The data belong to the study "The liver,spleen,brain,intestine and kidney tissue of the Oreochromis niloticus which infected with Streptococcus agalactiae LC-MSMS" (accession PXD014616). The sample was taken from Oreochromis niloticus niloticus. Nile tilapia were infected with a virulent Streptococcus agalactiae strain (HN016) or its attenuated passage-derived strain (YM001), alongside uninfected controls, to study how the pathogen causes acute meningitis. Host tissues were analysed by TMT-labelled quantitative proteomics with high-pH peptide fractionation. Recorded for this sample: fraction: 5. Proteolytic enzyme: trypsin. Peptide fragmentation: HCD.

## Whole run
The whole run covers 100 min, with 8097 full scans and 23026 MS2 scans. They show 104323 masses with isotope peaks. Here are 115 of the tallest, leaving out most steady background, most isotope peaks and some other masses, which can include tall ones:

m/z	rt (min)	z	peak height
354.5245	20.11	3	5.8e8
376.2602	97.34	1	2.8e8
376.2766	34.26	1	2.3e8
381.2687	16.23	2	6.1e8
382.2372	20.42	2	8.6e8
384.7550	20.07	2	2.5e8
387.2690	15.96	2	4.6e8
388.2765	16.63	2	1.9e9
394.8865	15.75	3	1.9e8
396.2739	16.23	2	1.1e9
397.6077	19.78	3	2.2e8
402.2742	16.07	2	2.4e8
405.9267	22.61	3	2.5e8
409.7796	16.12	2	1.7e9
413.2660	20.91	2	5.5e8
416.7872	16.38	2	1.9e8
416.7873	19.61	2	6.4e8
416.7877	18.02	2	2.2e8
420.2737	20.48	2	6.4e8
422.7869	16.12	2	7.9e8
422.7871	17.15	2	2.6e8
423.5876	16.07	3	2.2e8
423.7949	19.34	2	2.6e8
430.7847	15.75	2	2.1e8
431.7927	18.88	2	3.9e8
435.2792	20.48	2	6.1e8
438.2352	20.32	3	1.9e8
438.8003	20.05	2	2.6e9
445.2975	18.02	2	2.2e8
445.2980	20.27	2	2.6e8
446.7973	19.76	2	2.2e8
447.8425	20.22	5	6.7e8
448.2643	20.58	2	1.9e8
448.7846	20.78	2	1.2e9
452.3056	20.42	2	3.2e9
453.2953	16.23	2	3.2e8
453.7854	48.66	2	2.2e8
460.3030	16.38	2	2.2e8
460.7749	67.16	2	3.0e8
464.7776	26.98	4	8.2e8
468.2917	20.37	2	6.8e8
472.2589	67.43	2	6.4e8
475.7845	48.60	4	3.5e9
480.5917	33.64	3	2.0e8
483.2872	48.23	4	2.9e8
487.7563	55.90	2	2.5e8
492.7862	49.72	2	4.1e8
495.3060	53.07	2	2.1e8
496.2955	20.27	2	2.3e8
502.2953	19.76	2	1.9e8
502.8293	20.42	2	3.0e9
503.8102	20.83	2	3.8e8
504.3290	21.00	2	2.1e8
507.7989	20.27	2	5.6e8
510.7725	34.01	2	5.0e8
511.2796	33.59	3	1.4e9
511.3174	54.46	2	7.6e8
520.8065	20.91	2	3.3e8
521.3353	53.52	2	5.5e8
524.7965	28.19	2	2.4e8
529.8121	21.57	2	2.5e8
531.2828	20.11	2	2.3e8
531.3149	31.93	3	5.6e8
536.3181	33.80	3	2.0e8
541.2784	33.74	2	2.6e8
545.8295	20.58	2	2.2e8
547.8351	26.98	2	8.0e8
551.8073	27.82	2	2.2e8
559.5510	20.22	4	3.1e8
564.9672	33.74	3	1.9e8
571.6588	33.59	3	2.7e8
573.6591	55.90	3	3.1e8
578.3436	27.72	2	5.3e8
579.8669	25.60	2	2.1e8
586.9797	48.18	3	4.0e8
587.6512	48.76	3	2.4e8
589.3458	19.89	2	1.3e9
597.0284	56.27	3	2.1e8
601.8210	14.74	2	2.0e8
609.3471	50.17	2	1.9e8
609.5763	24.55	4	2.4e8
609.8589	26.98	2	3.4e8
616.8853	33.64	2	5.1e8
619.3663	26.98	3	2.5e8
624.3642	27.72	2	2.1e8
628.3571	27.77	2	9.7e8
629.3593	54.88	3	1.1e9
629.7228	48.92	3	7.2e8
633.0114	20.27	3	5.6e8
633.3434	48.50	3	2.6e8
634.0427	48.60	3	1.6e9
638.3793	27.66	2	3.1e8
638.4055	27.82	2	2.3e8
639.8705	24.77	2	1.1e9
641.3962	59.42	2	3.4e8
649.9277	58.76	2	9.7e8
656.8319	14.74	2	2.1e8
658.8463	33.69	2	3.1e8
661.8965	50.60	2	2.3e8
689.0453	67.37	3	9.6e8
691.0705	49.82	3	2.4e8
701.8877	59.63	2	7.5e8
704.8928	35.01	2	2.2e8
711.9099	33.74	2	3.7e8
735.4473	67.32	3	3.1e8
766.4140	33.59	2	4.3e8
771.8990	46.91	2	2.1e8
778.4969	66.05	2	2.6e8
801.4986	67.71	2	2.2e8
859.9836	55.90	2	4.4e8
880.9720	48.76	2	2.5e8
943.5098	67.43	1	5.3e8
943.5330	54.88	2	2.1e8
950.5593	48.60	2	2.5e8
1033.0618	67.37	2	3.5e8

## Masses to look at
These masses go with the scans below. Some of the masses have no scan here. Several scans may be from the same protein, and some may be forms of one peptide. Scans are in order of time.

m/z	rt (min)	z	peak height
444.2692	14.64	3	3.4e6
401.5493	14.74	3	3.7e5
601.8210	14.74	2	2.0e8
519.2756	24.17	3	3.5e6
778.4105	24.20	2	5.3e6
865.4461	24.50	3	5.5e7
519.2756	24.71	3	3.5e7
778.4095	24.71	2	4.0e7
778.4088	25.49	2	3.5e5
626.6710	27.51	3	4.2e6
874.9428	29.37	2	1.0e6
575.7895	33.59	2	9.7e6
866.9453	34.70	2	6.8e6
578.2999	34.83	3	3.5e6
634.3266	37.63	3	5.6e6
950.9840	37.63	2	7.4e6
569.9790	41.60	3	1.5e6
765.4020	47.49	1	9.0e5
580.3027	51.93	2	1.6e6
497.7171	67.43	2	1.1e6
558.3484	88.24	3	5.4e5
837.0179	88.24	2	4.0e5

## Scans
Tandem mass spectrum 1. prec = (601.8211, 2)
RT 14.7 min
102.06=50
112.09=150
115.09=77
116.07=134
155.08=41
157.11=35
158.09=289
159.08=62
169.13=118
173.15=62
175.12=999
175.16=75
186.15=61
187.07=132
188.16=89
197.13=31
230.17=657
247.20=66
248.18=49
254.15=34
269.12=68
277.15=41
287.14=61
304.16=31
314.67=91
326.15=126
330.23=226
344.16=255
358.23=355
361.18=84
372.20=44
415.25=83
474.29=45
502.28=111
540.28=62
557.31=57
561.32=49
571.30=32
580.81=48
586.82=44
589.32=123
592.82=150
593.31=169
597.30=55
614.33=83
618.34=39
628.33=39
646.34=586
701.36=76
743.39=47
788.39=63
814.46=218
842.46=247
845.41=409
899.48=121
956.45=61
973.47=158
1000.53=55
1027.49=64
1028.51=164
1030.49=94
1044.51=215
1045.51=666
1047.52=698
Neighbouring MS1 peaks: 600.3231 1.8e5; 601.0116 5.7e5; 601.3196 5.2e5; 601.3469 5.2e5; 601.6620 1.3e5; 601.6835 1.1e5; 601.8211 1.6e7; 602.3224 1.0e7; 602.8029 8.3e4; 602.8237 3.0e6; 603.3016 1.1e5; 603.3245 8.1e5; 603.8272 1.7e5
Fragment ions: 175.12 y1+ +R; 304.16 y2+ +E; 361.18 y3+ +G; 557.31 y5+ +PV; 614.33 y6+ +G; 701.36 y7+ +S; 788.39 y8+ +S; 845.41 y9+ +G; 358.23 b1+ +(tmt)-Q; 415.25 b2+ +G; 502.28 b3+ +S; 589.32 b4+ +S; 646.34 b5+ +G; 743.39 b6+ +P; 842.46 b7+ +V; 899.48 b8+ +G; 1028.51 b9+ +E; 157.11 y1-H2O+; 158.09 y1-NH3+; 287.14 y2-NH3+; 344.16 y3-NH3+; 540.28 y5-NH3+; 597.30 y6-NH3+; 571.30 b4-H2O+; 628.33 b5-H2O+; 330.23 a1+; 474.29 a3+; 561.32 a4+; 618.34 a5+; 814.46 a7+; 1000.53 a9+; 592.82 precursor-H2O++; 593.31 precursor-NH3++; 155.08 int. GP; 159.08 int. GE-CO; 169.13 int. PV-CO; 187.07 int. GE; 197.13 int. PV; 254.15 int. GPV; 102.06 imm(E); 112.09 imm(R-NH3); 230.17 whole tag
Match: (tmt)-QGSSGPVGER [99%]

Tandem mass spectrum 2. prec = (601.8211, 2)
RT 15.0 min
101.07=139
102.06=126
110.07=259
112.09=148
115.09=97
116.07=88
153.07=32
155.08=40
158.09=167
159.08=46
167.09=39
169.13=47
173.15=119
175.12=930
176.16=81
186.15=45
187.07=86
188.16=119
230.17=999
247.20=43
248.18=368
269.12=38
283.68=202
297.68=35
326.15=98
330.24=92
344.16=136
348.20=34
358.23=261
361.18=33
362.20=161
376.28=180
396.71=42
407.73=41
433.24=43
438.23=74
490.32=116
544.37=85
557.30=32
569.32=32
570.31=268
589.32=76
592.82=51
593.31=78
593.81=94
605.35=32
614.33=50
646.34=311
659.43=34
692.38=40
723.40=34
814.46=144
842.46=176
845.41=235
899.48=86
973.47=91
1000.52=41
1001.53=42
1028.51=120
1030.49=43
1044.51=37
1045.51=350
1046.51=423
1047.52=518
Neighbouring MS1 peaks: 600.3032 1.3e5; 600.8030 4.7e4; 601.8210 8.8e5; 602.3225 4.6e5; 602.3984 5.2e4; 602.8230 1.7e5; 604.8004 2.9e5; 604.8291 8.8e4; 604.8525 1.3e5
The same precursor as scan 1 and at about the same time. Shared peaks include scan 1's b5+, b7+, b8+, y1+, y3+, y5+, y6+ and y9+.
Fragment ions: 175.12 y1+ +R; 361.18 y3+ +GE; 557.30 y5+ +PV; 614.33 y6+ +G; 845.41 y9+ +GSS; 358.23 b1+ +(tmt)-Q; 589.32 b4+ +GSS; 646.34 b5+ +G; 842.46 b7+ +PV; 899.48 b8+ +G; 158.09 y1-NH3+; 344.16 y3-NH3+; 330.24 a1+; 814.46 a7+; 592.82 precursor-H2O++; 593.31 precursor-NH3++; 101.07 imm(Q); 102.06 imm(E); 112.09 imm(R-NH3); 230.17 whole tag; 593.81 precursor-NH3++ isotope
Match: (tmt)-QGSSGPVGER [99%]

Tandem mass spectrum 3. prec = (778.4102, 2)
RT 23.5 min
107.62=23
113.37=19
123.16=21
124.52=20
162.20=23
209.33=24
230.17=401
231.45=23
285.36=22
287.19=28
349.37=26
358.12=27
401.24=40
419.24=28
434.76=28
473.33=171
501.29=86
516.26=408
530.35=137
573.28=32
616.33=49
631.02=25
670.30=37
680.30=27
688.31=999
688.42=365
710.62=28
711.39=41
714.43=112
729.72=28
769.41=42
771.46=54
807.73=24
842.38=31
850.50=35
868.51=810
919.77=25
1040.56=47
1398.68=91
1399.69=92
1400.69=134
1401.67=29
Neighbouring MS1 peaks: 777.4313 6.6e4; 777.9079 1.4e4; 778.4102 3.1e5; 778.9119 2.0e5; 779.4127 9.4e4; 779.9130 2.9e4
Fragment ions: 473.33 y2+ +PK(tmt); 530.35 y3+ +G; 714.43 y5+ +PS; 771.46 y6+ +G; 868.51 y7+ +P; 434.76 y7++; 1040.56 y9+ +GD; 287.19 b1+ +(tmt)-G; 401.24 b2+ +N; 516.26 b3+ +N(deam); 573.28 b4+ +G; 688.31 b5+ +D; 850.50 y7-H2O+; 670.30 b5-H2O+; 769.41 precursor-H2O++; 230.17 whole tag
Match: (tmt)-GNN(deam)GDPGPSGPK(tmt) [99%]

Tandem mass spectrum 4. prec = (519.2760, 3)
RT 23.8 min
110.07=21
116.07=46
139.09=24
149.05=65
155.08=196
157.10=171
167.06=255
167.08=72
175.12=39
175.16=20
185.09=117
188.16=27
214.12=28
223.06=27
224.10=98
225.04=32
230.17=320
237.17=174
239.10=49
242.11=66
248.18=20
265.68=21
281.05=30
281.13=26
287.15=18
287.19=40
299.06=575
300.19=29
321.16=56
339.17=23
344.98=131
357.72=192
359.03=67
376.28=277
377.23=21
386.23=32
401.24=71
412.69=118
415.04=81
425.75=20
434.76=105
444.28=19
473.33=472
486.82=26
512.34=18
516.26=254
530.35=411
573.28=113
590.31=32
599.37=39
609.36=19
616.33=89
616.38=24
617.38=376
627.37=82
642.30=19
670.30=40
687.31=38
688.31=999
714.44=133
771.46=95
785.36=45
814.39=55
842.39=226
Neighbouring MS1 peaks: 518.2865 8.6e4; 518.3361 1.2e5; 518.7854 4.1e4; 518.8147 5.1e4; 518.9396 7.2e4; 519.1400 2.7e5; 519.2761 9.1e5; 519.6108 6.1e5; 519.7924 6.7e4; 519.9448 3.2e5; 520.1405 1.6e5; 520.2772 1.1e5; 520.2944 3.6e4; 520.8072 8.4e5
The same neutral mass as scan 3, in a different charge state and at about the same time. Shared peaks include that scan's b3+, b4+, b5+, y2+, y3+, y5+, y6+ and y7++.
Fragment ions: 376.28 y1+ +K(tmt); 473.33 y2+ +P; 237.17 y2++; 530.35 y3+ +G; 265.68 y3++; 617.38 y4+ +S; 714.44 y5+ +P; 357.72 y5++; 771.46 y6+ +G; 386.23 y6++; 434.76 y7++ +P; 287.19 b1+ +(tmt)-G; 401.24 b2+ +N; 516.26 b3+ +N(deam); 573.28 b4+ +G; 688.31 b5+ +D; 785.36 b6+ +P; 842.39 b7+ +G; 512.34 y3-H2O+; 599.37 y4-H2O+; 300.19 y4-H2O++; 377.23 y6-H2O++; 425.75 y7-H2O++; 670.30 b5-H2O+; 814.39 a7+; 155.08 int. PG; 157.10 int. PS-CO; 167.08 int. PS-H2O; 185.09 int. PS; 224.10 int. GPS-H2O; 242.11 int. GPS; 339.17 int. PGPS; 230.17 whole tag
Match: (tmt)-GNN(deam)GDPGPSGPK(tmt) [98%]

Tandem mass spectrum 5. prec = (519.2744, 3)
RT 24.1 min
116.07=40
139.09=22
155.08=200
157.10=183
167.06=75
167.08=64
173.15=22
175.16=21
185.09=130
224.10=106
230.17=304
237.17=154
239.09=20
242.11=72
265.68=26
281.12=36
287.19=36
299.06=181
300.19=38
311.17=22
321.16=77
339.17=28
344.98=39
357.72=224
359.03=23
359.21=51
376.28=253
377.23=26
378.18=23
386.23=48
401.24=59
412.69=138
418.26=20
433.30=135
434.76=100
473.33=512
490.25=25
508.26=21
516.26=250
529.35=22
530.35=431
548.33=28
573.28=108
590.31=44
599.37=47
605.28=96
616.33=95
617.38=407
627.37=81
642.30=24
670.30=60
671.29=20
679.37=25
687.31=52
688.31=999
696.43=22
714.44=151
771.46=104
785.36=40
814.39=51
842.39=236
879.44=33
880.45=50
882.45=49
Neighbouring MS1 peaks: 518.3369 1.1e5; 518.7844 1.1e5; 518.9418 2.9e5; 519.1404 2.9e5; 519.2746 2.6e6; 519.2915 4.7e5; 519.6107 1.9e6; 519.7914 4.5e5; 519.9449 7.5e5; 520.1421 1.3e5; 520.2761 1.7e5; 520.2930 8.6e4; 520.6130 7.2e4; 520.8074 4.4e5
The same neutral mass as scan 3, at another charge. Shared peaks include scan 3's b3+, b4+, b5+, y2+, y3+, y5+, y6+ and y7++.
Fragment ions: 376.28 y1+ +K(tmt); 473.33 y2+ +P; 237.17 y2++; 530.35 y3+ +G; 265.68 y3++; 617.38 y4+ +S; 714.44 y5+ +P; 357.72 y5++; 771.46 y6+ +G; 386.23 y6++; 434.76 y7++ +P; 287.19 b1+ +(tmt)-G; 401.24 b2+ +N; 516.26 b3+ +N(deam); 573.28 b4+ +G; 688.31 b5+ +D; 785.36 b6+ +P; 842.39 b7+ +G; 599.37 y4-H2O+; 300.19 y4-H2O++; 696.43 y5-H2O+; 377.23 y6-H2O++; 670.30 b5-H2O+; 814.39 a7+; 155.08 int. PG; 157.10 int. PS-CO; 167.08 int. PS-H2O; 185.09 int. PS; 224.10 int. GPS-H2O; 242.11 int. GPS; 339.17 int. PGPS; 230.17 whole tag
Match: (tmt)-GNN(deam)GDPGPSGPK(tmt) [98%]

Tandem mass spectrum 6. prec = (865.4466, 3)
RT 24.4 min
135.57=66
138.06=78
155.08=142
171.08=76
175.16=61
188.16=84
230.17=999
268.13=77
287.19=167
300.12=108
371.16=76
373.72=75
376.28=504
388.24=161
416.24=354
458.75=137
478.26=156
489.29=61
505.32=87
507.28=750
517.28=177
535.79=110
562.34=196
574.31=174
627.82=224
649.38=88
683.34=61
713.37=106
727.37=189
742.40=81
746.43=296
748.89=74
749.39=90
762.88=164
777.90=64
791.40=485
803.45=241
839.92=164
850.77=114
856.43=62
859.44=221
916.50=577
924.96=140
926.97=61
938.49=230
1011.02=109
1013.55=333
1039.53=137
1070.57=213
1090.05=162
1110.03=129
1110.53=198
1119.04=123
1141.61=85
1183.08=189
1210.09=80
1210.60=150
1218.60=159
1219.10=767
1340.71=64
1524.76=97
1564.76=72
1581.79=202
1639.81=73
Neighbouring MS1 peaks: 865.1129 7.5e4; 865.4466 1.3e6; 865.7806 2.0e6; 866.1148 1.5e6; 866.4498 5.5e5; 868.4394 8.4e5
Fragment ions: 376.28 y1+ +K(tmt); 505.32 y2+ +E; 562.34 y3+ +G; 649.38 y4+ +S; 746.43 y5+ +P; 373.72 y5++; 803.45 y6+ +G; 916.50 y7+ +P(ox); 458.75 y7++; 1013.55 y8+ +P; 507.28 y8++; 1070.57 y9+ +G; 535.79 y9++; 1141.61 y10+ +A; 1340.71 y13+ +AGA; 1639.81 y16+ +P(ox)GE; 926.97 y18++ +GR; 1011.02 y20++ +PA; 1039.53 y21++ +G; 1090.05 y22++ +T; 287.19 b1+ +(tmt)-G; 416.24 b2+ +E; 517.28 b3+ +T; 574.31 b4+ +G; 742.40 b6+ +PA; 478.26 b8++ +GR; 627.82 b11++ +P(ox)GE; 727.37 b14++ +AGA; 1524.76 b15+ +A; 762.88 b15++; 1581.79 b16+ +G; 791.40 b16++; 839.92 b17++ +P; 924.96 b19++ +P(ox)G; 1110.03 b23++; 938.49 b8-NH3+; 683.34 b13-NH3++; 1564.76 b16-NH3+; 388.24 a2+; 489.29 a3+; 859.44 precursor-H2O+++; 155.08 int. GP; 171.08 int. P(ox)G; 268.13 int. GPP(ox); 300.12 int. P(ox)GE; 371.16 int. P(ox)GEA; 230.17 whole tag; 1110.53 b23++ isotope
Match: (tmt)-GETGPAGRP(ox)GEAGAAGPP(ox)GPSGEK(tmt) [70%]

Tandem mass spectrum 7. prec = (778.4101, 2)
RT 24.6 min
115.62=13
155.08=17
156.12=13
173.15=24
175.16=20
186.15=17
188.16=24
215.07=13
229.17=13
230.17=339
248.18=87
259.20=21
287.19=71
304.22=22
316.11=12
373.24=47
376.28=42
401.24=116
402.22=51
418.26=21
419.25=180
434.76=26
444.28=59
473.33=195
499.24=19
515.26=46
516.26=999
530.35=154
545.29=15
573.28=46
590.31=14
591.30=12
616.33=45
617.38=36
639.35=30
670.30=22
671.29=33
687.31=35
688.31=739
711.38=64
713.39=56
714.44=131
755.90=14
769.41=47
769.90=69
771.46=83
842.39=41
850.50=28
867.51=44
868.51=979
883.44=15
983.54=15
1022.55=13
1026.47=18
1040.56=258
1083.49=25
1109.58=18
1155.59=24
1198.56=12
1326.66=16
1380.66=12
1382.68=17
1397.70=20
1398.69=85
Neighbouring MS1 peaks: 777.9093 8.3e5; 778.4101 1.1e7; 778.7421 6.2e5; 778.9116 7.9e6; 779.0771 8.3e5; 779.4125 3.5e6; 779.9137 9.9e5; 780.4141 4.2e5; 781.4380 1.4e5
Same precursor as scan 3. Recurring here: scan 3's b5+, y2+, y3+, y5+, y6+, y7+, y7++ and y9+.
Fragment ions: 376.28 y1+ +K(tmt); 473.33 y2+ +P; 530.35 y3+ +G; 617.38 y4+ +S; 714.44 y5+ +P; 771.46 y6+ +G; 868.51 y7+ +P; 434.76 y7++; 983.54 y8+ +D; 1040.56 y9+ +G; 1155.59 y10+ +N(deam); 287.19 b1+ +(tmt)-G; 401.24 b2+ +N; 516.26 b3+ +N(deam); 573.28 b4+ +G; 688.31 b5+ +D; 842.39 b7+ +PG; 1026.47 b9+ +PS; 1083.49 b10+ +G; 850.50 y7-H2O+; 1022.55 y9-H2O+; 499.24 b3-NH3+; 670.30 b5-H2O+; 671.29 b5-NH3+; 259.20 a1+; 373.24 a2+; 545.29 a4+; 769.41 precursor-H2O++; 769.90 precursor-NH3++; 155.08 int. PG; 230.17 whole tag
Match: (tmt)-GNN(deam)GDPGPSGPK(tmt) [99%]

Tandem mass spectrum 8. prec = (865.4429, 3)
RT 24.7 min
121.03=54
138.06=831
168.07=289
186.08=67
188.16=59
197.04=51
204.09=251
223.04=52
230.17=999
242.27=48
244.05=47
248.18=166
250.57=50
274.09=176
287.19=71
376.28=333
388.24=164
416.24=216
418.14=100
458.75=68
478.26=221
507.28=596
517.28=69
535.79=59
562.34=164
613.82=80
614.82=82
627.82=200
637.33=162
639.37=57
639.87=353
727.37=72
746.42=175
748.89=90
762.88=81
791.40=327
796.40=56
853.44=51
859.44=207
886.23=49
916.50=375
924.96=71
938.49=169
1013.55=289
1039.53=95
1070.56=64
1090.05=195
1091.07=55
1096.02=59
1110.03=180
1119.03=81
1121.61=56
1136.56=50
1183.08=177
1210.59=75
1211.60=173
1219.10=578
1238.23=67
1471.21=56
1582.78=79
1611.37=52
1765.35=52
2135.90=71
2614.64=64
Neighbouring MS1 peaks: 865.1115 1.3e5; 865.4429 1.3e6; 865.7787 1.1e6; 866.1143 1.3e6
Fragment ions: 376.28 y1+ +K(tmt); 562.34 y3+ +GE; 746.42 y5+ +PS; 916.50 y7+ +P(ox)G; 458.75 y7++; 1013.55 y8+ +P; 507.28 y8++; 1070.56 y9+ +G; 535.79 y9++; 1039.53 y21++; 1090.05 y22++ +T; 287.19 b1+ +(tmt)-G; 416.24 b2+ +E; 517.28 b3+ +T; 478.26 b8++; 627.82 b11++ +P(ox)GE; 727.37 b14++ +AGA; 762.88 b15++ +A; 791.40 b16++ +G; 924.96 b19++ +PP(ox)G; 1110.03 b23++; 938.49 b8-NH3+; 388.24 a2+; 859.44 precursor-H2O+++; 230.17 whole tag
Match: (tmt)-GETGPAGRP(ox)GEAGAAGPP(ox)GPSGEK(tmt) [70%]

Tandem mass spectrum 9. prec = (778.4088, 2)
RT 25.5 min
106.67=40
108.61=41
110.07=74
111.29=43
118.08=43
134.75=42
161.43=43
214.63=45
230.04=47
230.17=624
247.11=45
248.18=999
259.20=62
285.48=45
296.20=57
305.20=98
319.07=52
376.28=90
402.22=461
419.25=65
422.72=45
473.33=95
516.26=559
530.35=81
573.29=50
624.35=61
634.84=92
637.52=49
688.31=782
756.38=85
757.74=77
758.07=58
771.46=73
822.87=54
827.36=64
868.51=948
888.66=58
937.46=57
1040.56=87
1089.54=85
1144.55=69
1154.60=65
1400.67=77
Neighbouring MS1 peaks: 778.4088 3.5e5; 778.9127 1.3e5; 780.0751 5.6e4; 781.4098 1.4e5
The same neutral mass as scan 5, at another charge. A modification may sit on another residue here, which would move the fragments between the two sites. Recurring here: that scan's b3+, b4+, b5+, y1+, y2+, y3+ and y6+.
Fragment ions: 376.28 y1+ +K(tmt); 473.33 y2+ +P; 530.35 y3+ +G; 771.46 y6+ +GPS; 868.51 y7+ +P; 1040.56 y9+ +GD; 1154.60 y10+ +N; 402.22 b2+ +(tmt)-GN(deam); 516.26 b3+ +N; 573.29 b4+ +G; 688.31 b5+ +D; 259.20 a1+; 230.17 whole tag
Match: (tmt)-GN(deam)NGDPGPSGPK(tmt) [95%]

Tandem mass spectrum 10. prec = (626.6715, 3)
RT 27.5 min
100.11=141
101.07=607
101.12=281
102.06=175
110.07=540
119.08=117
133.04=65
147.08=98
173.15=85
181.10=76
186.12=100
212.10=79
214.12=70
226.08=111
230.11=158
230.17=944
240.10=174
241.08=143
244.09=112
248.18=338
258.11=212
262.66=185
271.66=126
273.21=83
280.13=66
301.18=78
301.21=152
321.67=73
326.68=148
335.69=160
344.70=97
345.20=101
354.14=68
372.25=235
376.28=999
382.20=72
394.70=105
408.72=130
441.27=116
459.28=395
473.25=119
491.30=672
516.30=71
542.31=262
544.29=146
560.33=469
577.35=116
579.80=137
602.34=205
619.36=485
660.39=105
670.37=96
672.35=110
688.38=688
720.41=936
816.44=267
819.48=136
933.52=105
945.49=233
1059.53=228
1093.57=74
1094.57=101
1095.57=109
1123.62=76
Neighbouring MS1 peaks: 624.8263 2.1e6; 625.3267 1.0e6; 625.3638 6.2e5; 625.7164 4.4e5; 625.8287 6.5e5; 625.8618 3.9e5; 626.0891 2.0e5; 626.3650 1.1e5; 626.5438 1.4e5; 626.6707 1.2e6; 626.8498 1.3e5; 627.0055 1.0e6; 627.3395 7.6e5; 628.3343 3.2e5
Fragment ions: 376.28 y1+ +K(tmt); 491.30 y2+ +D; 619.36 y3+ +Q; 720.41 y4+ +T; 819.48 y5+ +V; 933.52 y6+ +N; 301.21 b1+ +(tmt)-A; 372.25 b2+ +A; 459.28 b3+ +S; 560.33 b4+ +T; 688.38 b5+ +Q; 816.44 b6+ +Q; 945.49 b7+ +E; 1059.53 b8+ +N; 602.34 y3-NH3+; 301.18 y3-H2O++; 441.27 b3-H2O+; 542.31 b4-H2O+; 670.37 b5-H2O+; 273.21 a1+; 660.39 a5+; 186.12 int. NV-CO; 212.10 int. TQ-H2O; 214.12 int. NV; 226.08 int. EN-H2O; 230.11 int. TQ; 240.10 int. QE-H2O; 244.09 int. EN; 258.11 int. QE; 101.07 imm(Q); 102.06 imm(E); 230.17 whole tag
Match: (tmt)-AASTQQENVTQDK(tmt) [99%]

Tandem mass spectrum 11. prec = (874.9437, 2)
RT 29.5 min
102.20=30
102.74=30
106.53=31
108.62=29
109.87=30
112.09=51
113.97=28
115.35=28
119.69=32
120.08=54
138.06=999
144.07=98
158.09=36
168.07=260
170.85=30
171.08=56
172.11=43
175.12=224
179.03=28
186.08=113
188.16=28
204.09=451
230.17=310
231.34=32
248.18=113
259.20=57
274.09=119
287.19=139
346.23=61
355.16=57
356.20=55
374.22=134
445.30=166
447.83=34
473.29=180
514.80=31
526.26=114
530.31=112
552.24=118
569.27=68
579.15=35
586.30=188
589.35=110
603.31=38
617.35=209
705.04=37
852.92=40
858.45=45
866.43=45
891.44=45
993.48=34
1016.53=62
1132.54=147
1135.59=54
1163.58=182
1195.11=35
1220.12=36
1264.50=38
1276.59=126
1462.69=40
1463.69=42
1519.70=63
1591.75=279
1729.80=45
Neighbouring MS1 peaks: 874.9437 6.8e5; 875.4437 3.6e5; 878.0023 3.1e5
Fragment ions: 175.12 y1+ +R; 586.30 y6+; 891.44 y9+ +TGF; 1132.54 y12+ +P(ox)GA; 1276.59 y14+ +GS; 1462.69 y16+ +SV; 287.19 b1+ +(tmt)-G; 374.22 b2+ +S; 473.29 b3+ +V; 530.31 b4+ +G; 617.35 b5+ +S; 858.45 b8+ +P(ox)GA; 1016.53 b10+ +TG; 1163.58 b11+ +F; 158.09 y1-NH3+; 569.27 y6-NH3+; 259.20 a1+; 346.23 a2+; 445.30 a3+; 589.35 a5+; 1135.59 a11+; 866.43 precursor-NH3++; 355.16 int. P(ox)GP(ox)A; 112.09 imm(R-NH3); 120.08 imm(F); 230.17 whole tag; 1463.69 y16+ isotope
Match: (tmt)-GSVGSP(ox)GATGFP(ox)GP(ox)AGR [70%]

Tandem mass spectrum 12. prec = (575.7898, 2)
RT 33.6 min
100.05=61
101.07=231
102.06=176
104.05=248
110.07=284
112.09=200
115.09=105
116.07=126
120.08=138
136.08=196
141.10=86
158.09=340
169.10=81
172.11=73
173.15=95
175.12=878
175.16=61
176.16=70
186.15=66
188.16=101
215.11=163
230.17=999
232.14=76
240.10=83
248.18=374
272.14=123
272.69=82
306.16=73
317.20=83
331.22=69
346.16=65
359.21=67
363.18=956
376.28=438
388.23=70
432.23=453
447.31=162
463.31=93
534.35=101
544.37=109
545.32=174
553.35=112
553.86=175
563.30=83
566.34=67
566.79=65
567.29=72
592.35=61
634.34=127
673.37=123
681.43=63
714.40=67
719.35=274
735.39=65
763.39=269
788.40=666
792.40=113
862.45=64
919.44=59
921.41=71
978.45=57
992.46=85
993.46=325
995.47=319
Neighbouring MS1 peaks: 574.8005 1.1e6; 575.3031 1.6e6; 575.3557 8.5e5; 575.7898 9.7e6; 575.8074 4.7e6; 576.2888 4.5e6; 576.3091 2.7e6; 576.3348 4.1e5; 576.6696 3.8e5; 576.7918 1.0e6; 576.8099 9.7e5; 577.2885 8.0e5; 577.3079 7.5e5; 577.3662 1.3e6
Fragment ions: 175.12 y1+ +R; 232.14 y2+ +G; 363.18 y3+ +M; 719.35 y6+ +LQD; 317.20 b1+ +(tmt)-S; 432.23 b2+ +D; 545.32 b3+ +L; 673.37 b4+ +Q; 788.40 b5+ +D; 919.44 b6+ +M; 158.09 y1-NH3+; 215.11 y2-NH3+; 346.16 y3-NH3+; 566.79 precursor-H2O++; 101.07 imm(Q); 104.05 imm(M); 112.09 imm(R-NH3); 230.17 whole tag; 567.29 precursor-H2O++ isotope
Match: (tmt)-SDLQDMGR [99%]
Probably co-isolated: (tmt)-EGFAEVNR/2 at m/z 575.81, with 388.23 y3+; 563.30 b3+; 634.34 b4+; 763.39 b5+; 792.40 y7+; 862.45 b6+

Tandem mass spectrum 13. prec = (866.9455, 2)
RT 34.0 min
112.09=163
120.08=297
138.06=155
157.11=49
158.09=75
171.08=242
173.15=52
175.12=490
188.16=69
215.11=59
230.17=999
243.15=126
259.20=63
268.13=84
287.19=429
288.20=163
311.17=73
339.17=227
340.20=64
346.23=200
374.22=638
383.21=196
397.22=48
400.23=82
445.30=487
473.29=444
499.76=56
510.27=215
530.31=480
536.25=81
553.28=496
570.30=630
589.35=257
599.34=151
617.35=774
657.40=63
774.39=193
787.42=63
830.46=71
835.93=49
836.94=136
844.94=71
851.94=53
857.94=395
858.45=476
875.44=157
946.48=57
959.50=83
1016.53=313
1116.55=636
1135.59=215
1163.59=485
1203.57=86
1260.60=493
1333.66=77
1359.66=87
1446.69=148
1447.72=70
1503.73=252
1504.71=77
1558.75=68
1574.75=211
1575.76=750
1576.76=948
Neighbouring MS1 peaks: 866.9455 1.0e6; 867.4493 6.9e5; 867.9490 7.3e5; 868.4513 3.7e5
Fragment ions: 175.12 y1+ +R; 400.23 y4+ +PAG; 570.30 y6+ +P(ox)G; 774.39 y8+ +GF; 875.44 y9+ +T; 946.48 y10+ +A; 1116.55 y12+ +P(ox)G; 1203.57 y13+ +S; 1260.60 y14+ +G; 1359.66 y15+ +V; 1446.69 y16+ +S; 287.19 b1+ +(tmt)-G; 374.22 b2+ +S; 473.29 b3+ +V; 530.31 b4+ +G; 617.35 b5+ +S; 787.42 b7+ +P(ox)G; 858.45 b8+ +A; 959.50 b9+ +T; 1016.53 b10+ +G; 1163.59 b11+ +F; 1333.66 b13+ +P(ox)G; 157.11 y1-H2O+; 158.09 y1-NH3+; 215.11 y2-NH3+; 383.21 y4-NH3+; 553.28 y6-NH3+; 599.34 b5-H2O+; 259.20 a1+; 346.23 a2+; 445.30 a3+; 589.35 a5+; 830.46 a8+; 1135.59 a11+; 857.94 precursor-H2O++; 171.08 int. P(ox)G; 268.13 int. P(ox)GP; 339.17 int. P(ox)GPA; 112.09 imm(R-NH3); 120.08 imm(F); 230.17 whole tag
Match: (tmt)-GSVGSP(ox)GATGFP(ox)GPAGR [75%]

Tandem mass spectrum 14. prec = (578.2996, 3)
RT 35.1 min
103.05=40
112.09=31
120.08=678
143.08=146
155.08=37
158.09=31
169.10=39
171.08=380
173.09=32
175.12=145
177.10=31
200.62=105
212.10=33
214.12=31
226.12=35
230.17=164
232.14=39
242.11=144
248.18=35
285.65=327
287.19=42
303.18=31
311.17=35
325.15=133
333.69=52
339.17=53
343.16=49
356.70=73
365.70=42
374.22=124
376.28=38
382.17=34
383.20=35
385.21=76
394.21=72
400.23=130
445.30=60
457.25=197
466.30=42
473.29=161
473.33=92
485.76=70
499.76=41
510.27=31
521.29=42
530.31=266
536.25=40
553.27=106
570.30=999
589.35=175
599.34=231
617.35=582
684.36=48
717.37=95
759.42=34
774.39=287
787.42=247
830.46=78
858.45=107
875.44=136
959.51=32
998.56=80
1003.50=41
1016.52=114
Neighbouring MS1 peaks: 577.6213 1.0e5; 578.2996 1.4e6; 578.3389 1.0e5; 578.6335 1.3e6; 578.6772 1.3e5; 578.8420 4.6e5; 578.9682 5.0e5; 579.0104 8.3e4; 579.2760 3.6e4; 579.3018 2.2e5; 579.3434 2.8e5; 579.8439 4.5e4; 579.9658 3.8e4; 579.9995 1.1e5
Fragment ions: 175.12 y1+ +R; 232.14 y2+ +G; 303.18 y3+ +A; 400.23 y4+ +P; 200.62 y4++; 457.25 y5+ +G; 570.30 y6+ +P(ox); 285.65 y6++; 717.37 y7+ +F; 774.39 y8+ +G; 875.44 y9+ +T; 1003.50 y11+ +GA; 287.19 b1+ +(tmt)-G; 374.22 b2+ +S; 473.29 b3+ +V; 530.31 b4+ +G; 617.35 b5+ +S; 787.42 b7+ +P(ox)G; 858.45 b8+ +A; 959.51 b9+ +T; 1016.52 b10+ +G; 158.09 y1-NH3+; 383.20 y4-NH3+; 553.27 y6-NH3+; 599.34 b5-H2O+; 445.30 a3+; 589.35 a5+; 759.42 a7+; 830.46 a8+; 143.08 int. P(ox)G-CO; 155.08 int. GP; 169.10 int. PA; 171.08 int. P(ox)G; 173.09 int. AT; 226.12 int. GPA; 242.11 int. P(ox)GA; 339.17 int. P(ox)GPA; 343.16 int. P(ox)GAT; 112.09 imm(R-NH3); 120.08 imm(F); 230.17 whole tag
Match: (tmt)-GSVGSP(ox)GATGFP(ox)GPAGR [90%]

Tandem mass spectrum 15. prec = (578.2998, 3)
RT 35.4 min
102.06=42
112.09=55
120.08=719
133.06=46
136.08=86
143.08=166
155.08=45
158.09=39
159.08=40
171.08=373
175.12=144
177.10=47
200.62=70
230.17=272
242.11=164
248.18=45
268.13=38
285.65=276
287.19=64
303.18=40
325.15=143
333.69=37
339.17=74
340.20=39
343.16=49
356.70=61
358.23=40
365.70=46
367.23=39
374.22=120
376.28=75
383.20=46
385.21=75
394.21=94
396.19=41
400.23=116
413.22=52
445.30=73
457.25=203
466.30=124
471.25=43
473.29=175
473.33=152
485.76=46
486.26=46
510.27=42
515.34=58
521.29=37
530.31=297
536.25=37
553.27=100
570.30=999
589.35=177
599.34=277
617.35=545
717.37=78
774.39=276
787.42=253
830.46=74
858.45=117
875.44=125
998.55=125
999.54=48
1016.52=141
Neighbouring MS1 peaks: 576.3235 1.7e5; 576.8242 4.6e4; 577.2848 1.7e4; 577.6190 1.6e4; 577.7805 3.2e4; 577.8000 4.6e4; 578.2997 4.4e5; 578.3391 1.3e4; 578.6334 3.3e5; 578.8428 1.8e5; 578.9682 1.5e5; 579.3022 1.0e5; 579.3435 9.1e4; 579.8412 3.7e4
The same precursor as scan 14 and at about the same time. Recurring here: scan 14's y4+, y4++, y5+, y6+, y6++, y7+, y8+ and y9+.
Fragment ions: 175.12 y1+ +R; 303.18 y3+ +AG; 400.23 y4+ +P; 200.62 y4++; 457.25 y5+ +G; 570.30 y6+ +P(ox); 285.65 y6++; 717.37 y7+ +F; 774.39 y8+ +G; 875.44 y9+ +T; 287.19 b1+ +(tmt)-G; 374.22 b2+ +S; 473.29 b3+ +V; 530.31 b4+ +G; 617.35 b5+ +S; 787.42 b7+ +P(ox)G; 858.45 b8+ +A; 1016.52 b10+ +TG; 158.09 y1-NH3+; 383.20 y4-NH3+; 553.27 y6-NH3+; 599.34 b5-H2O+; 445.30 a3+; 589.35 a5+; 830.46 a8+; 143.08 int. P(ox)G-CO; 155.08 int. GP; 159.08 int. TG; 171.08 int. P(ox)G; 242.11 int. P(ox)GA; 268.13 int. P(ox)GP; 339.17 int. P(ox)GPA; 343.16 int. P(ox)GAT; 396.19 int. P(ox)GPAG; 112.09 imm(R-NH3); 120.08 imm(F); 230.17 whole tag
Match: (tmt)-GSVGSP(ox)GATGFP(ox)GPAGR [75%]

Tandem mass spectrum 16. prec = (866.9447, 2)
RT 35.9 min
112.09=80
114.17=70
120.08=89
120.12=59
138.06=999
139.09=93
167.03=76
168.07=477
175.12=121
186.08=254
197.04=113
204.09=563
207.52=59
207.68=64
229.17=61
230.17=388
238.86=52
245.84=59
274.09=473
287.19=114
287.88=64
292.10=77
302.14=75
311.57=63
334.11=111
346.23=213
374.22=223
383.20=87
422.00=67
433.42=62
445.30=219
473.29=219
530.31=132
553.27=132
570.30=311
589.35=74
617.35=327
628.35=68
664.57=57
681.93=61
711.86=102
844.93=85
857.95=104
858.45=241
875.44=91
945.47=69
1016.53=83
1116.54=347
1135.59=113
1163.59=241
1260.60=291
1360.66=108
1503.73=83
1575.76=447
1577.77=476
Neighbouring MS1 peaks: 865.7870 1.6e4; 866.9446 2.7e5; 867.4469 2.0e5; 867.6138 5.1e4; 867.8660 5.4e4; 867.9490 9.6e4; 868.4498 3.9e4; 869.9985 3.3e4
The same neutral mass as scan 14, at another charge. Recurring here: that scan's b3+, b4+, b5+, b8+, b10+, y1+, y6+ and y9+.
Fragment ions: 175.12 y1+ +R; 570.30 y6+; 875.44 y9+ +TGF; 1116.54 y12+ +P(ox)GA; 1260.60 y14+ +GS; 287.19 b1+ +(tmt)-G; 374.22 b2+ +S; 473.29 b3+ +V; 530.31 b4+ +G; 617.35 b5+ +S; 858.45 b8+ +P(ox)GA; 1016.53 b10+ +TG; 1163.59 b11+ +F; 383.20 y4-NH3+; 553.27 y6-NH3+; 346.23 a2+; 445.30 a3+; 589.35 a5+; 1135.59 a11+; 857.95 precursor-H2O++; 112.09 imm(R-NH3); 120.08 imm(F); 230.17 whole tag
Match: (tmt)-GSVGSP(ox)GATGFP(ox)GPAGR [70%]

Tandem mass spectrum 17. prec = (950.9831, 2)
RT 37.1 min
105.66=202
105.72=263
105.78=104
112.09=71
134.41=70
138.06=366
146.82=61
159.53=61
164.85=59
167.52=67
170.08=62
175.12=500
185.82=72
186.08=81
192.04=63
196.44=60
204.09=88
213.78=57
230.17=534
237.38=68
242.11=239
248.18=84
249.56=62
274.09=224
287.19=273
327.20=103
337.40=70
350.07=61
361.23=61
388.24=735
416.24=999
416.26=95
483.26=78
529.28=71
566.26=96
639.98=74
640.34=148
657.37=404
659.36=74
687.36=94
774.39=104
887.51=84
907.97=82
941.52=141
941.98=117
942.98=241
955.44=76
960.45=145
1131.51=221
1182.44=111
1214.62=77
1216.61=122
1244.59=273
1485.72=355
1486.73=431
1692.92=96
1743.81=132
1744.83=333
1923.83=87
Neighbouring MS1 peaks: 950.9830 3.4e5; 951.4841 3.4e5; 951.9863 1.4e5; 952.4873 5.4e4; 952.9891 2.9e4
Fragment ions: 175.12 y1+ +R; 416.26 y4+ +LGA; 657.37 y7+ +P(ox)GA; 941.52 y10+ +NGI; 1214.62 y13+ +SGE; 287.19 b1+ +(tmt)-G; 416.24 b2+ +E; 529.28 b3+ +P(ox); 687.36 b5+ +GT; 774.39 b6+ +S; 960.45 b8+ +GE; 1131.51 b10+ +NG; 1244.59 b11+ +I; 1485.72 b14+ +P(ox)GA; 640.34 y7-NH3+; 388.24 a2+; 659.36 a5+; 941.98 precursor-H2O++; 242.11 int. P(ox)GA; 483.26 int. P(ox)GALGA; 112.09 imm(R-NH3); 230.17 whole tag; 1486.73 b14+ isotope
Match: (tmt)-GEP(ox)GTSGENGIP(ox)GALGAR [75%]

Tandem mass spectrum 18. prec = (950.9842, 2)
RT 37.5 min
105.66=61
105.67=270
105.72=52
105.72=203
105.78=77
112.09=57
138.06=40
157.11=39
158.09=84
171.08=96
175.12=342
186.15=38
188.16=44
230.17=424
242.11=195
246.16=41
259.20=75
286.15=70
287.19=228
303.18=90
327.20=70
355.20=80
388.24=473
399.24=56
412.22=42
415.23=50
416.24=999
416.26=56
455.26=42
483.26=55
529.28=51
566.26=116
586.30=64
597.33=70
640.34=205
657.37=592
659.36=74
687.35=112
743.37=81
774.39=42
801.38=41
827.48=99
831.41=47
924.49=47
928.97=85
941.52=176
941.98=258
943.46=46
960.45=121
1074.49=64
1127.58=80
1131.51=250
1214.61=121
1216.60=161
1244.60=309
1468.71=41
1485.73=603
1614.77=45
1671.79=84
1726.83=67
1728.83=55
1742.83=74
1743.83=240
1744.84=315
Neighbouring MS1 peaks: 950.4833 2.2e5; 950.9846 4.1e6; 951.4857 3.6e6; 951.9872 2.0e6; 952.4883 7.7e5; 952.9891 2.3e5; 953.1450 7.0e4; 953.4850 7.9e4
Fragment ions: 175.12 y1+ +R; 246.16 y2+ +A; 303.18 y3+ +G; 416.26 y4+ +L; 657.37 y7+ +P(ox)GA; 827.48 y9+ +GI; 941.52 y10+ +N; 1127.58 y12+ +GE; 1214.61 y13+ +S; 743.37 y16++ +P(ox)GT; 1614.77 y17+ +E; 287.19 b1+ +(tmt)-G; 416.24 b2+ +E; 529.28 b3+ +P(ox); 586.30 b4+ +G; 687.35 b5+ +T; 774.39 b6+ +S; 831.41 b7+ +G; 960.45 b8+ +E; 1074.49 b9+ +N; 1131.51 b10+ +G; 1244.60 b11+ +I; 157.11 y1-H2O+; 158.09 y1-NH3+; 286.15 y3-NH3+; 399.24 y4-NH3+; 640.34 y7-NH3+; 924.49 y10-NH3+; 1468.71 y16-NH3+; 259.20 a1+; 388.24 a2+; 659.36 a5+; 1216.60 a11+; 941.98 precursor-H2O++; 171.08 int. P(ox)G; 242.11 int. P(ox)GA; 355.20 int. IP(ox)GA; 412.22 int. P(ox)GALG; 483.26 int. P(ox)GALGA; 112.09 imm(R-NH3); 230.17 whole tag
Match: (tmt)-GEP(ox)GTSGENGIP(ox)GALGAR [75%]

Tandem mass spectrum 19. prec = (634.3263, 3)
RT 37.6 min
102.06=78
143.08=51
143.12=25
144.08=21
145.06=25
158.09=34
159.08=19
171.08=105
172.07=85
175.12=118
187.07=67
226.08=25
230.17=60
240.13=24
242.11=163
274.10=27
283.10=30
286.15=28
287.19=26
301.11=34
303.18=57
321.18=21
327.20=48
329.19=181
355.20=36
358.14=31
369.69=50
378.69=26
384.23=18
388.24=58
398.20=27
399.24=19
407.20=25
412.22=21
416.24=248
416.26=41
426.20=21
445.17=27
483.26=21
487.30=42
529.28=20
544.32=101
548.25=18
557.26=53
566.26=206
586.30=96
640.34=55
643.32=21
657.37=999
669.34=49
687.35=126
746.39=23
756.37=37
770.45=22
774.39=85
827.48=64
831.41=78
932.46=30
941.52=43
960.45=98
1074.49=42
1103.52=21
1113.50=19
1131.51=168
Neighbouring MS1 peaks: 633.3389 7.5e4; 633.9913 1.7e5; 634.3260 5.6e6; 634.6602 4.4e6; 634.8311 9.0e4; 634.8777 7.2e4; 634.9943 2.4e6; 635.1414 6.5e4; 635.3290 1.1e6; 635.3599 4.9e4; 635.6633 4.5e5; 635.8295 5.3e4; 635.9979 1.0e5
Fragment ions: 175.12 y1+ +R; 303.18 y3+ +GA; 416.26 y4+ +L; 487.30 y5+ +A; 544.32 y6+ +G; 657.37 y7+ +P(ox); 329.19 y7++; 770.45 y8+ +I; 827.48 y9+ +G; 941.52 y10+ +N; 287.19 b1+ +(tmt)-G; 416.24 b2+ +E; 529.28 b3+ +P(ox); 586.30 b4+ +G; 687.35 b5+ +T; 774.39 b6+ +S; 831.41 b7+ +G; 960.45 b8+ +E; 1074.49 b9+ +N; 1131.51 b10+ +G; 158.09 y1-NH3+; 286.15 y3-NH3+; 399.24 y4-NH3+; 640.34 y7-NH3+; 669.34 b5-H2O+; 756.37 b6-H2O+; 1113.50 b10-H2O+; 388.24 a2+; 746.39 a6+; 932.46 a8+; 1103.52 a10+; 143.08 int. P(ox)G-CO; 144.08 int. NG-CO; 145.06 int. SG; 159.08 int. GT; 171.08 int. P(ox)G; 172.07 int. NG; 187.07 int. GE; 242.11 int. P(ox)GA; 274.10 int. SGE; 283.10 int. GEN-H2O; 301.11 int. GEN; 355.20 int. IP(ox)GA; 358.14 int. GENG; 412.22 int. P(ox)GALG; 483.26 int. P(ox)GALGA; 102.06 imm(E); 230.17 whole tag
Match: (tmt)-GEP(ox)GTSGENGIP(ox)GALGAR [90%]

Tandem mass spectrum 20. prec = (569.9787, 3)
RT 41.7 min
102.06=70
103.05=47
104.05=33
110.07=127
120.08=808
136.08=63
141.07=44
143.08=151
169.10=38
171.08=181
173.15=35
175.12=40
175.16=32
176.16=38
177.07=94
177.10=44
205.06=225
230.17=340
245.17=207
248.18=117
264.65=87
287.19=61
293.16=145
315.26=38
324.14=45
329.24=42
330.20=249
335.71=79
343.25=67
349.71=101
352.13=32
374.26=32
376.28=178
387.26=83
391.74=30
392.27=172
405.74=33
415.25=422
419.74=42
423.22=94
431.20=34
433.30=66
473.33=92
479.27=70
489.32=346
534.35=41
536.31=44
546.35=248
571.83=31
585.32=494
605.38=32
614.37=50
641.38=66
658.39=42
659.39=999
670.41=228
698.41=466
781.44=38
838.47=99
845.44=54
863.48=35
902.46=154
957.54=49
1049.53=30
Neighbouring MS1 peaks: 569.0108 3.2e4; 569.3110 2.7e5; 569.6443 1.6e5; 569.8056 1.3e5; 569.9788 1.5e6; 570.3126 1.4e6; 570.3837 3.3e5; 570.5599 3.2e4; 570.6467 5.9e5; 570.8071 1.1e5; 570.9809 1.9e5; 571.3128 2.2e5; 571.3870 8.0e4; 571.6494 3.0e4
Fragment ions: 376.28 y1+ +K(tmt); 489.32 y2+ +P(ox); 245.17 y2++; 546.35 y3+ +G; 659.39 y4+ +P(ox); 330.20 y4++; 863.48 y6+ +GF; 287.19 b1+ +(tmt)-G; 415.25 b2+ +Q; 585.32 b4+ +P(ox)G; 698.41 b5+ +I; 845.44 b6+ +M(ox); 902.46 b7+ +G; 1049.53 b8+ +F; 641.38 y4-H2O+; 781.44 b6-CH4SO+; 838.47 b7-CH4SO+; 387.26 a2+; 670.41 a5+; 143.08 int. P(ox)G-CO; 171.08 int. P(ox)G; 177.07 int. M(ox)G-CO; 205.06 int. M(ox)G; 352.13 int. M(ox)GF; 431.20 int. P(ox)GIM(ox); 104.05 imm(M); 120.08 imm(F); 230.17 whole tag
Match: (tmt)-GQP(ox)GIM(ox)GFP(ox)GP(ox)K(tmt) [75%]

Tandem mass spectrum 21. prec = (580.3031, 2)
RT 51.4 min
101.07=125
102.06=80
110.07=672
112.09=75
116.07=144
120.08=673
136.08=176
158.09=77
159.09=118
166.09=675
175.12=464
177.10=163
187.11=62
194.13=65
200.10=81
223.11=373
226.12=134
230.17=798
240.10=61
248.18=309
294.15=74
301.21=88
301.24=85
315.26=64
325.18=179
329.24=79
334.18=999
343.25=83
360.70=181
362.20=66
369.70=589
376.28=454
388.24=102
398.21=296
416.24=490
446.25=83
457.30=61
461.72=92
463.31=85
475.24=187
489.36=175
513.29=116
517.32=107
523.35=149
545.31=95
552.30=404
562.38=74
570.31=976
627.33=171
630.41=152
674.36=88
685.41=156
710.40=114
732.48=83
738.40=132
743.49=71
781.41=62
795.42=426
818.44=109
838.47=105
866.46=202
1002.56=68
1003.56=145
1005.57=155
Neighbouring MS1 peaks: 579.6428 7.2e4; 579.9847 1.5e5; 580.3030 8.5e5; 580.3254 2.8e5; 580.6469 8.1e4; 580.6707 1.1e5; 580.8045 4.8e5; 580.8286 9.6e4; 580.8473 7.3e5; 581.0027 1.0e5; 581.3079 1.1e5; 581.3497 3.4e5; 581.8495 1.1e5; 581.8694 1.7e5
Fragment ions: 166.09 y1+ +F; 223.11 y2+ +G; 294.15 y3+ +A; 416.24 b2+ +(tmt)-GE; 513.29 b3+ +P; 570.31 b4+ +G; 738.40 b6+ +PA; 795.42 b7+ +G; 866.46 b8+ +A; 552.30 b4-H2O+; 388.24 a2+; 710.40 a6+; 838.47 a8+; 200.10 int. AGA; 226.12 int. GPA; 102.06 imm(E); 120.08 imm(F); 230.17 whole tag
Match: (tmt)-GEPGPAGAAGF [99%]

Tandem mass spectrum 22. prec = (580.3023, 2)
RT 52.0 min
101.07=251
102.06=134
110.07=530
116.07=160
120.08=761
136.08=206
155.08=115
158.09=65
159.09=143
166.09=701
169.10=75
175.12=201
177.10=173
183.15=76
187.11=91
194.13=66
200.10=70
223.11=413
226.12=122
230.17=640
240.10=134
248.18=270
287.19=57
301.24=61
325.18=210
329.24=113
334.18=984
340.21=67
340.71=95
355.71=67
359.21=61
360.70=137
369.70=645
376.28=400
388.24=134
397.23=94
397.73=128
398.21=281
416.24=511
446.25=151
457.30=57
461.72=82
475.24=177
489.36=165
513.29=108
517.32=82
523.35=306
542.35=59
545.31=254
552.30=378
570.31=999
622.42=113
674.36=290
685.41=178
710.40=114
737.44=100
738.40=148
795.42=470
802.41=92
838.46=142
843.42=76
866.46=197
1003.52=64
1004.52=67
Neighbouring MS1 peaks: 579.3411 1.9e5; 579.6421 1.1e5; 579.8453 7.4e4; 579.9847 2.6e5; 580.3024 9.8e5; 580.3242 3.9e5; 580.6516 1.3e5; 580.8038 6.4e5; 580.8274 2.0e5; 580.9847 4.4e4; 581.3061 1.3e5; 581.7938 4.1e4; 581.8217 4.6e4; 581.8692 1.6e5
The same precursor as scan 21. Shared peaks include that scan's b2+, b3+, b4+, b6+, b7+, b8+, y1+ and y2+.
Fragment ions: 166.09 y1+ +F; 223.11 y2+ +G; 287.19 b1+ +(tmt)-G; 416.24 b2+ +E; 513.29 b3+ +P; 570.31 b4+ +G; 738.40 b6+ +PA; 795.42 b7+ +G; 866.46 b8+ +A; 552.30 b4-H2O+; 388.24 a2+; 710.40 a6+; 838.46 a8+; 200.10 int. AGA; 226.12 int. GPA; 102.06 imm(E); 120.08 imm(F); 230.17 whole tag
Match: (tmt)-GEPGPAGAAGF [99%]

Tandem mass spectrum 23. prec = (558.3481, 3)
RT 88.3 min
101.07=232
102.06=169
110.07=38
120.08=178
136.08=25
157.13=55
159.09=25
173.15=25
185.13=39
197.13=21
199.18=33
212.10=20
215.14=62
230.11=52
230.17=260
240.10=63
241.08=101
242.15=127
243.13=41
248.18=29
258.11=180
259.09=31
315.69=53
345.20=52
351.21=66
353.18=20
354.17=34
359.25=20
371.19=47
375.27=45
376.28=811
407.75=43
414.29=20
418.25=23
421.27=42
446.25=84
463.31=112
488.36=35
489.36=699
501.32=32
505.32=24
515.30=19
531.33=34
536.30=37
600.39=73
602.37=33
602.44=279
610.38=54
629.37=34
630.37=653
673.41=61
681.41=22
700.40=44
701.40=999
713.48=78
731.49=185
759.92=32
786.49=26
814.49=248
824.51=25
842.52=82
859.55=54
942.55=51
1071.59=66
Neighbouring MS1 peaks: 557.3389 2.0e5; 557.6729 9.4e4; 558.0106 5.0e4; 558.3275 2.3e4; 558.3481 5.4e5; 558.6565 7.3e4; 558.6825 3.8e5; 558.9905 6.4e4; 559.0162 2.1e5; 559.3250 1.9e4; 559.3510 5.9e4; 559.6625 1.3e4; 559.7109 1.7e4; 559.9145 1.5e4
Fragment ions: 376.28 y1+ +K(tmt); 489.36 y2+ +L; 602.44 y3+ +L; 731.49 y4+ +E; 859.55 y5+ +Q; 345.20 b1+ +(tmt)-D; 446.25 b2+ +T; 630.37 b4+ +LA; 701.40 b5+ +A; 814.49 b6+ +L; 942.55 b7+ +Q; 1071.59 b8+ +E; 359.25 y1-NH3+; 713.48 y4-H2O+; 842.52 y5-NH3+; 421.27 y5-H2O++; 418.25 a2+; 531.33 a3+; 602.37 a4+; 673.41 a5+; 786.49 a6+; 157.13 int. LA-CO; 185.13 int. LA; 197.13 int. TL-H2O; 215.14 int. TL; 230.11 int. QE-CO; 240.10 int. QE-H2O; 242.15 int. LQ; 243.13 int. EL; 258.11 int. QE; 353.18 int. LQE-H2O; 371.19 int. LQE; 101.07 imm(Q); 102.06 imm(E); 230.17 whole tag
Match: (tmt)-DTLAALQELLK(tmt) [99%]

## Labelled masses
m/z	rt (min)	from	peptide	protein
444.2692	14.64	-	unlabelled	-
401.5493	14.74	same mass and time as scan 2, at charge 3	(tmt)-QGSSGPVGER	COL1A3
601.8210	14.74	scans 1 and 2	(tmt)-QGSSGPVGER	COL1A3
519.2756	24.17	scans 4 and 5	(tmt)-GNN(deam)GDPGPSGPK(tmt)	COL1A3
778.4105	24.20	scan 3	(tmt)-GNN(deam)GDPGPSGPK(tmt)	COL1A3
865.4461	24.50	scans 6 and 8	(tmt)-GETGPAGRP(ox)GEAGAAGPP(ox)GPSGEK(tmt) (uncertain)	COL1A3, if the peptide is right
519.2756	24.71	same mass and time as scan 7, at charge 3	(tmt)-GNN(deam)GDPGPSGPK(tmt)	COL1A3
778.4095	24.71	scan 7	(tmt)-GNN(deam)GDPGPSGPK(tmt)	COL1A3
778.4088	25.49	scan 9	(tmt)-GN(deam)NGDPGPSGPK(tmt)	COL1A3
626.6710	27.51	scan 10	(tmt)-AASTQQENVTQDK(tmt)	ARHGAP45
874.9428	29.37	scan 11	(tmt)-GSVGSP(ox)GATGFP(ox)GP(ox)AGR (uncertain)	COL1A3, if the peptide is right
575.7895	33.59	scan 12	(tmt)-SDLQDMGR	ARHGAP45
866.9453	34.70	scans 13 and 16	(tmt)-GSVGSP(ox)GATGFP(ox)GPAGR (uncertain)	COL1A3, if the peptide is right
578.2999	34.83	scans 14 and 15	(tmt)-GSVGSP(ox)GATGFP(ox)GPAGR	COL1A3
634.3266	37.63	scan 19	(tmt)-GEP(ox)GTSGENGIP(ox)GALGAR	COL1A3
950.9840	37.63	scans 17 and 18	(tmt)-GEP(ox)GTSGENGIP(ox)GALGAR (uncertain)	COL1A3, if the peptide is right
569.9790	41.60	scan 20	(tmt)-GQP(ox)GIM(ox)GFP(ox)GP(ox)K(tmt) (uncertain)	COL1A3, if the peptide is right
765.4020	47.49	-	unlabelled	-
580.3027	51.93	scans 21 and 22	(tmt)-GEPGPAGAAGF	COL1A3
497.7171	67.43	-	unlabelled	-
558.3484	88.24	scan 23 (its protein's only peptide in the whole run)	(tmt)-DTLAALQELLK(tmt)	mroh1 (rests on one peptide)
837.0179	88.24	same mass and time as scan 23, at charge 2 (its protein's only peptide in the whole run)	(tmt)-DTLAALQELLK(tmt)	mroh1 (rests on one peptide)

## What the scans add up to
- Scans 1, 2, 3, 4, 5, 7, 9, 14, 19, 21 and 22: 5 peptides of Collagen type I alpha 3 (COL1A3, G9M6I7). These scans cover residues 267-284, 411-422, 783-793, 846-862 and 965-974 of its 1444 residues. Scans 6, 8, 11, 13, 15, 16, 17, 18 and 20 may belong here too.
- Scans 10 and 12: 2 peptides of Rho GTPase activating protein 45 (ARHGAP45, A0A669BWH9). These scans cover residues 308-315 and 1041-1053 of its 1228 residues.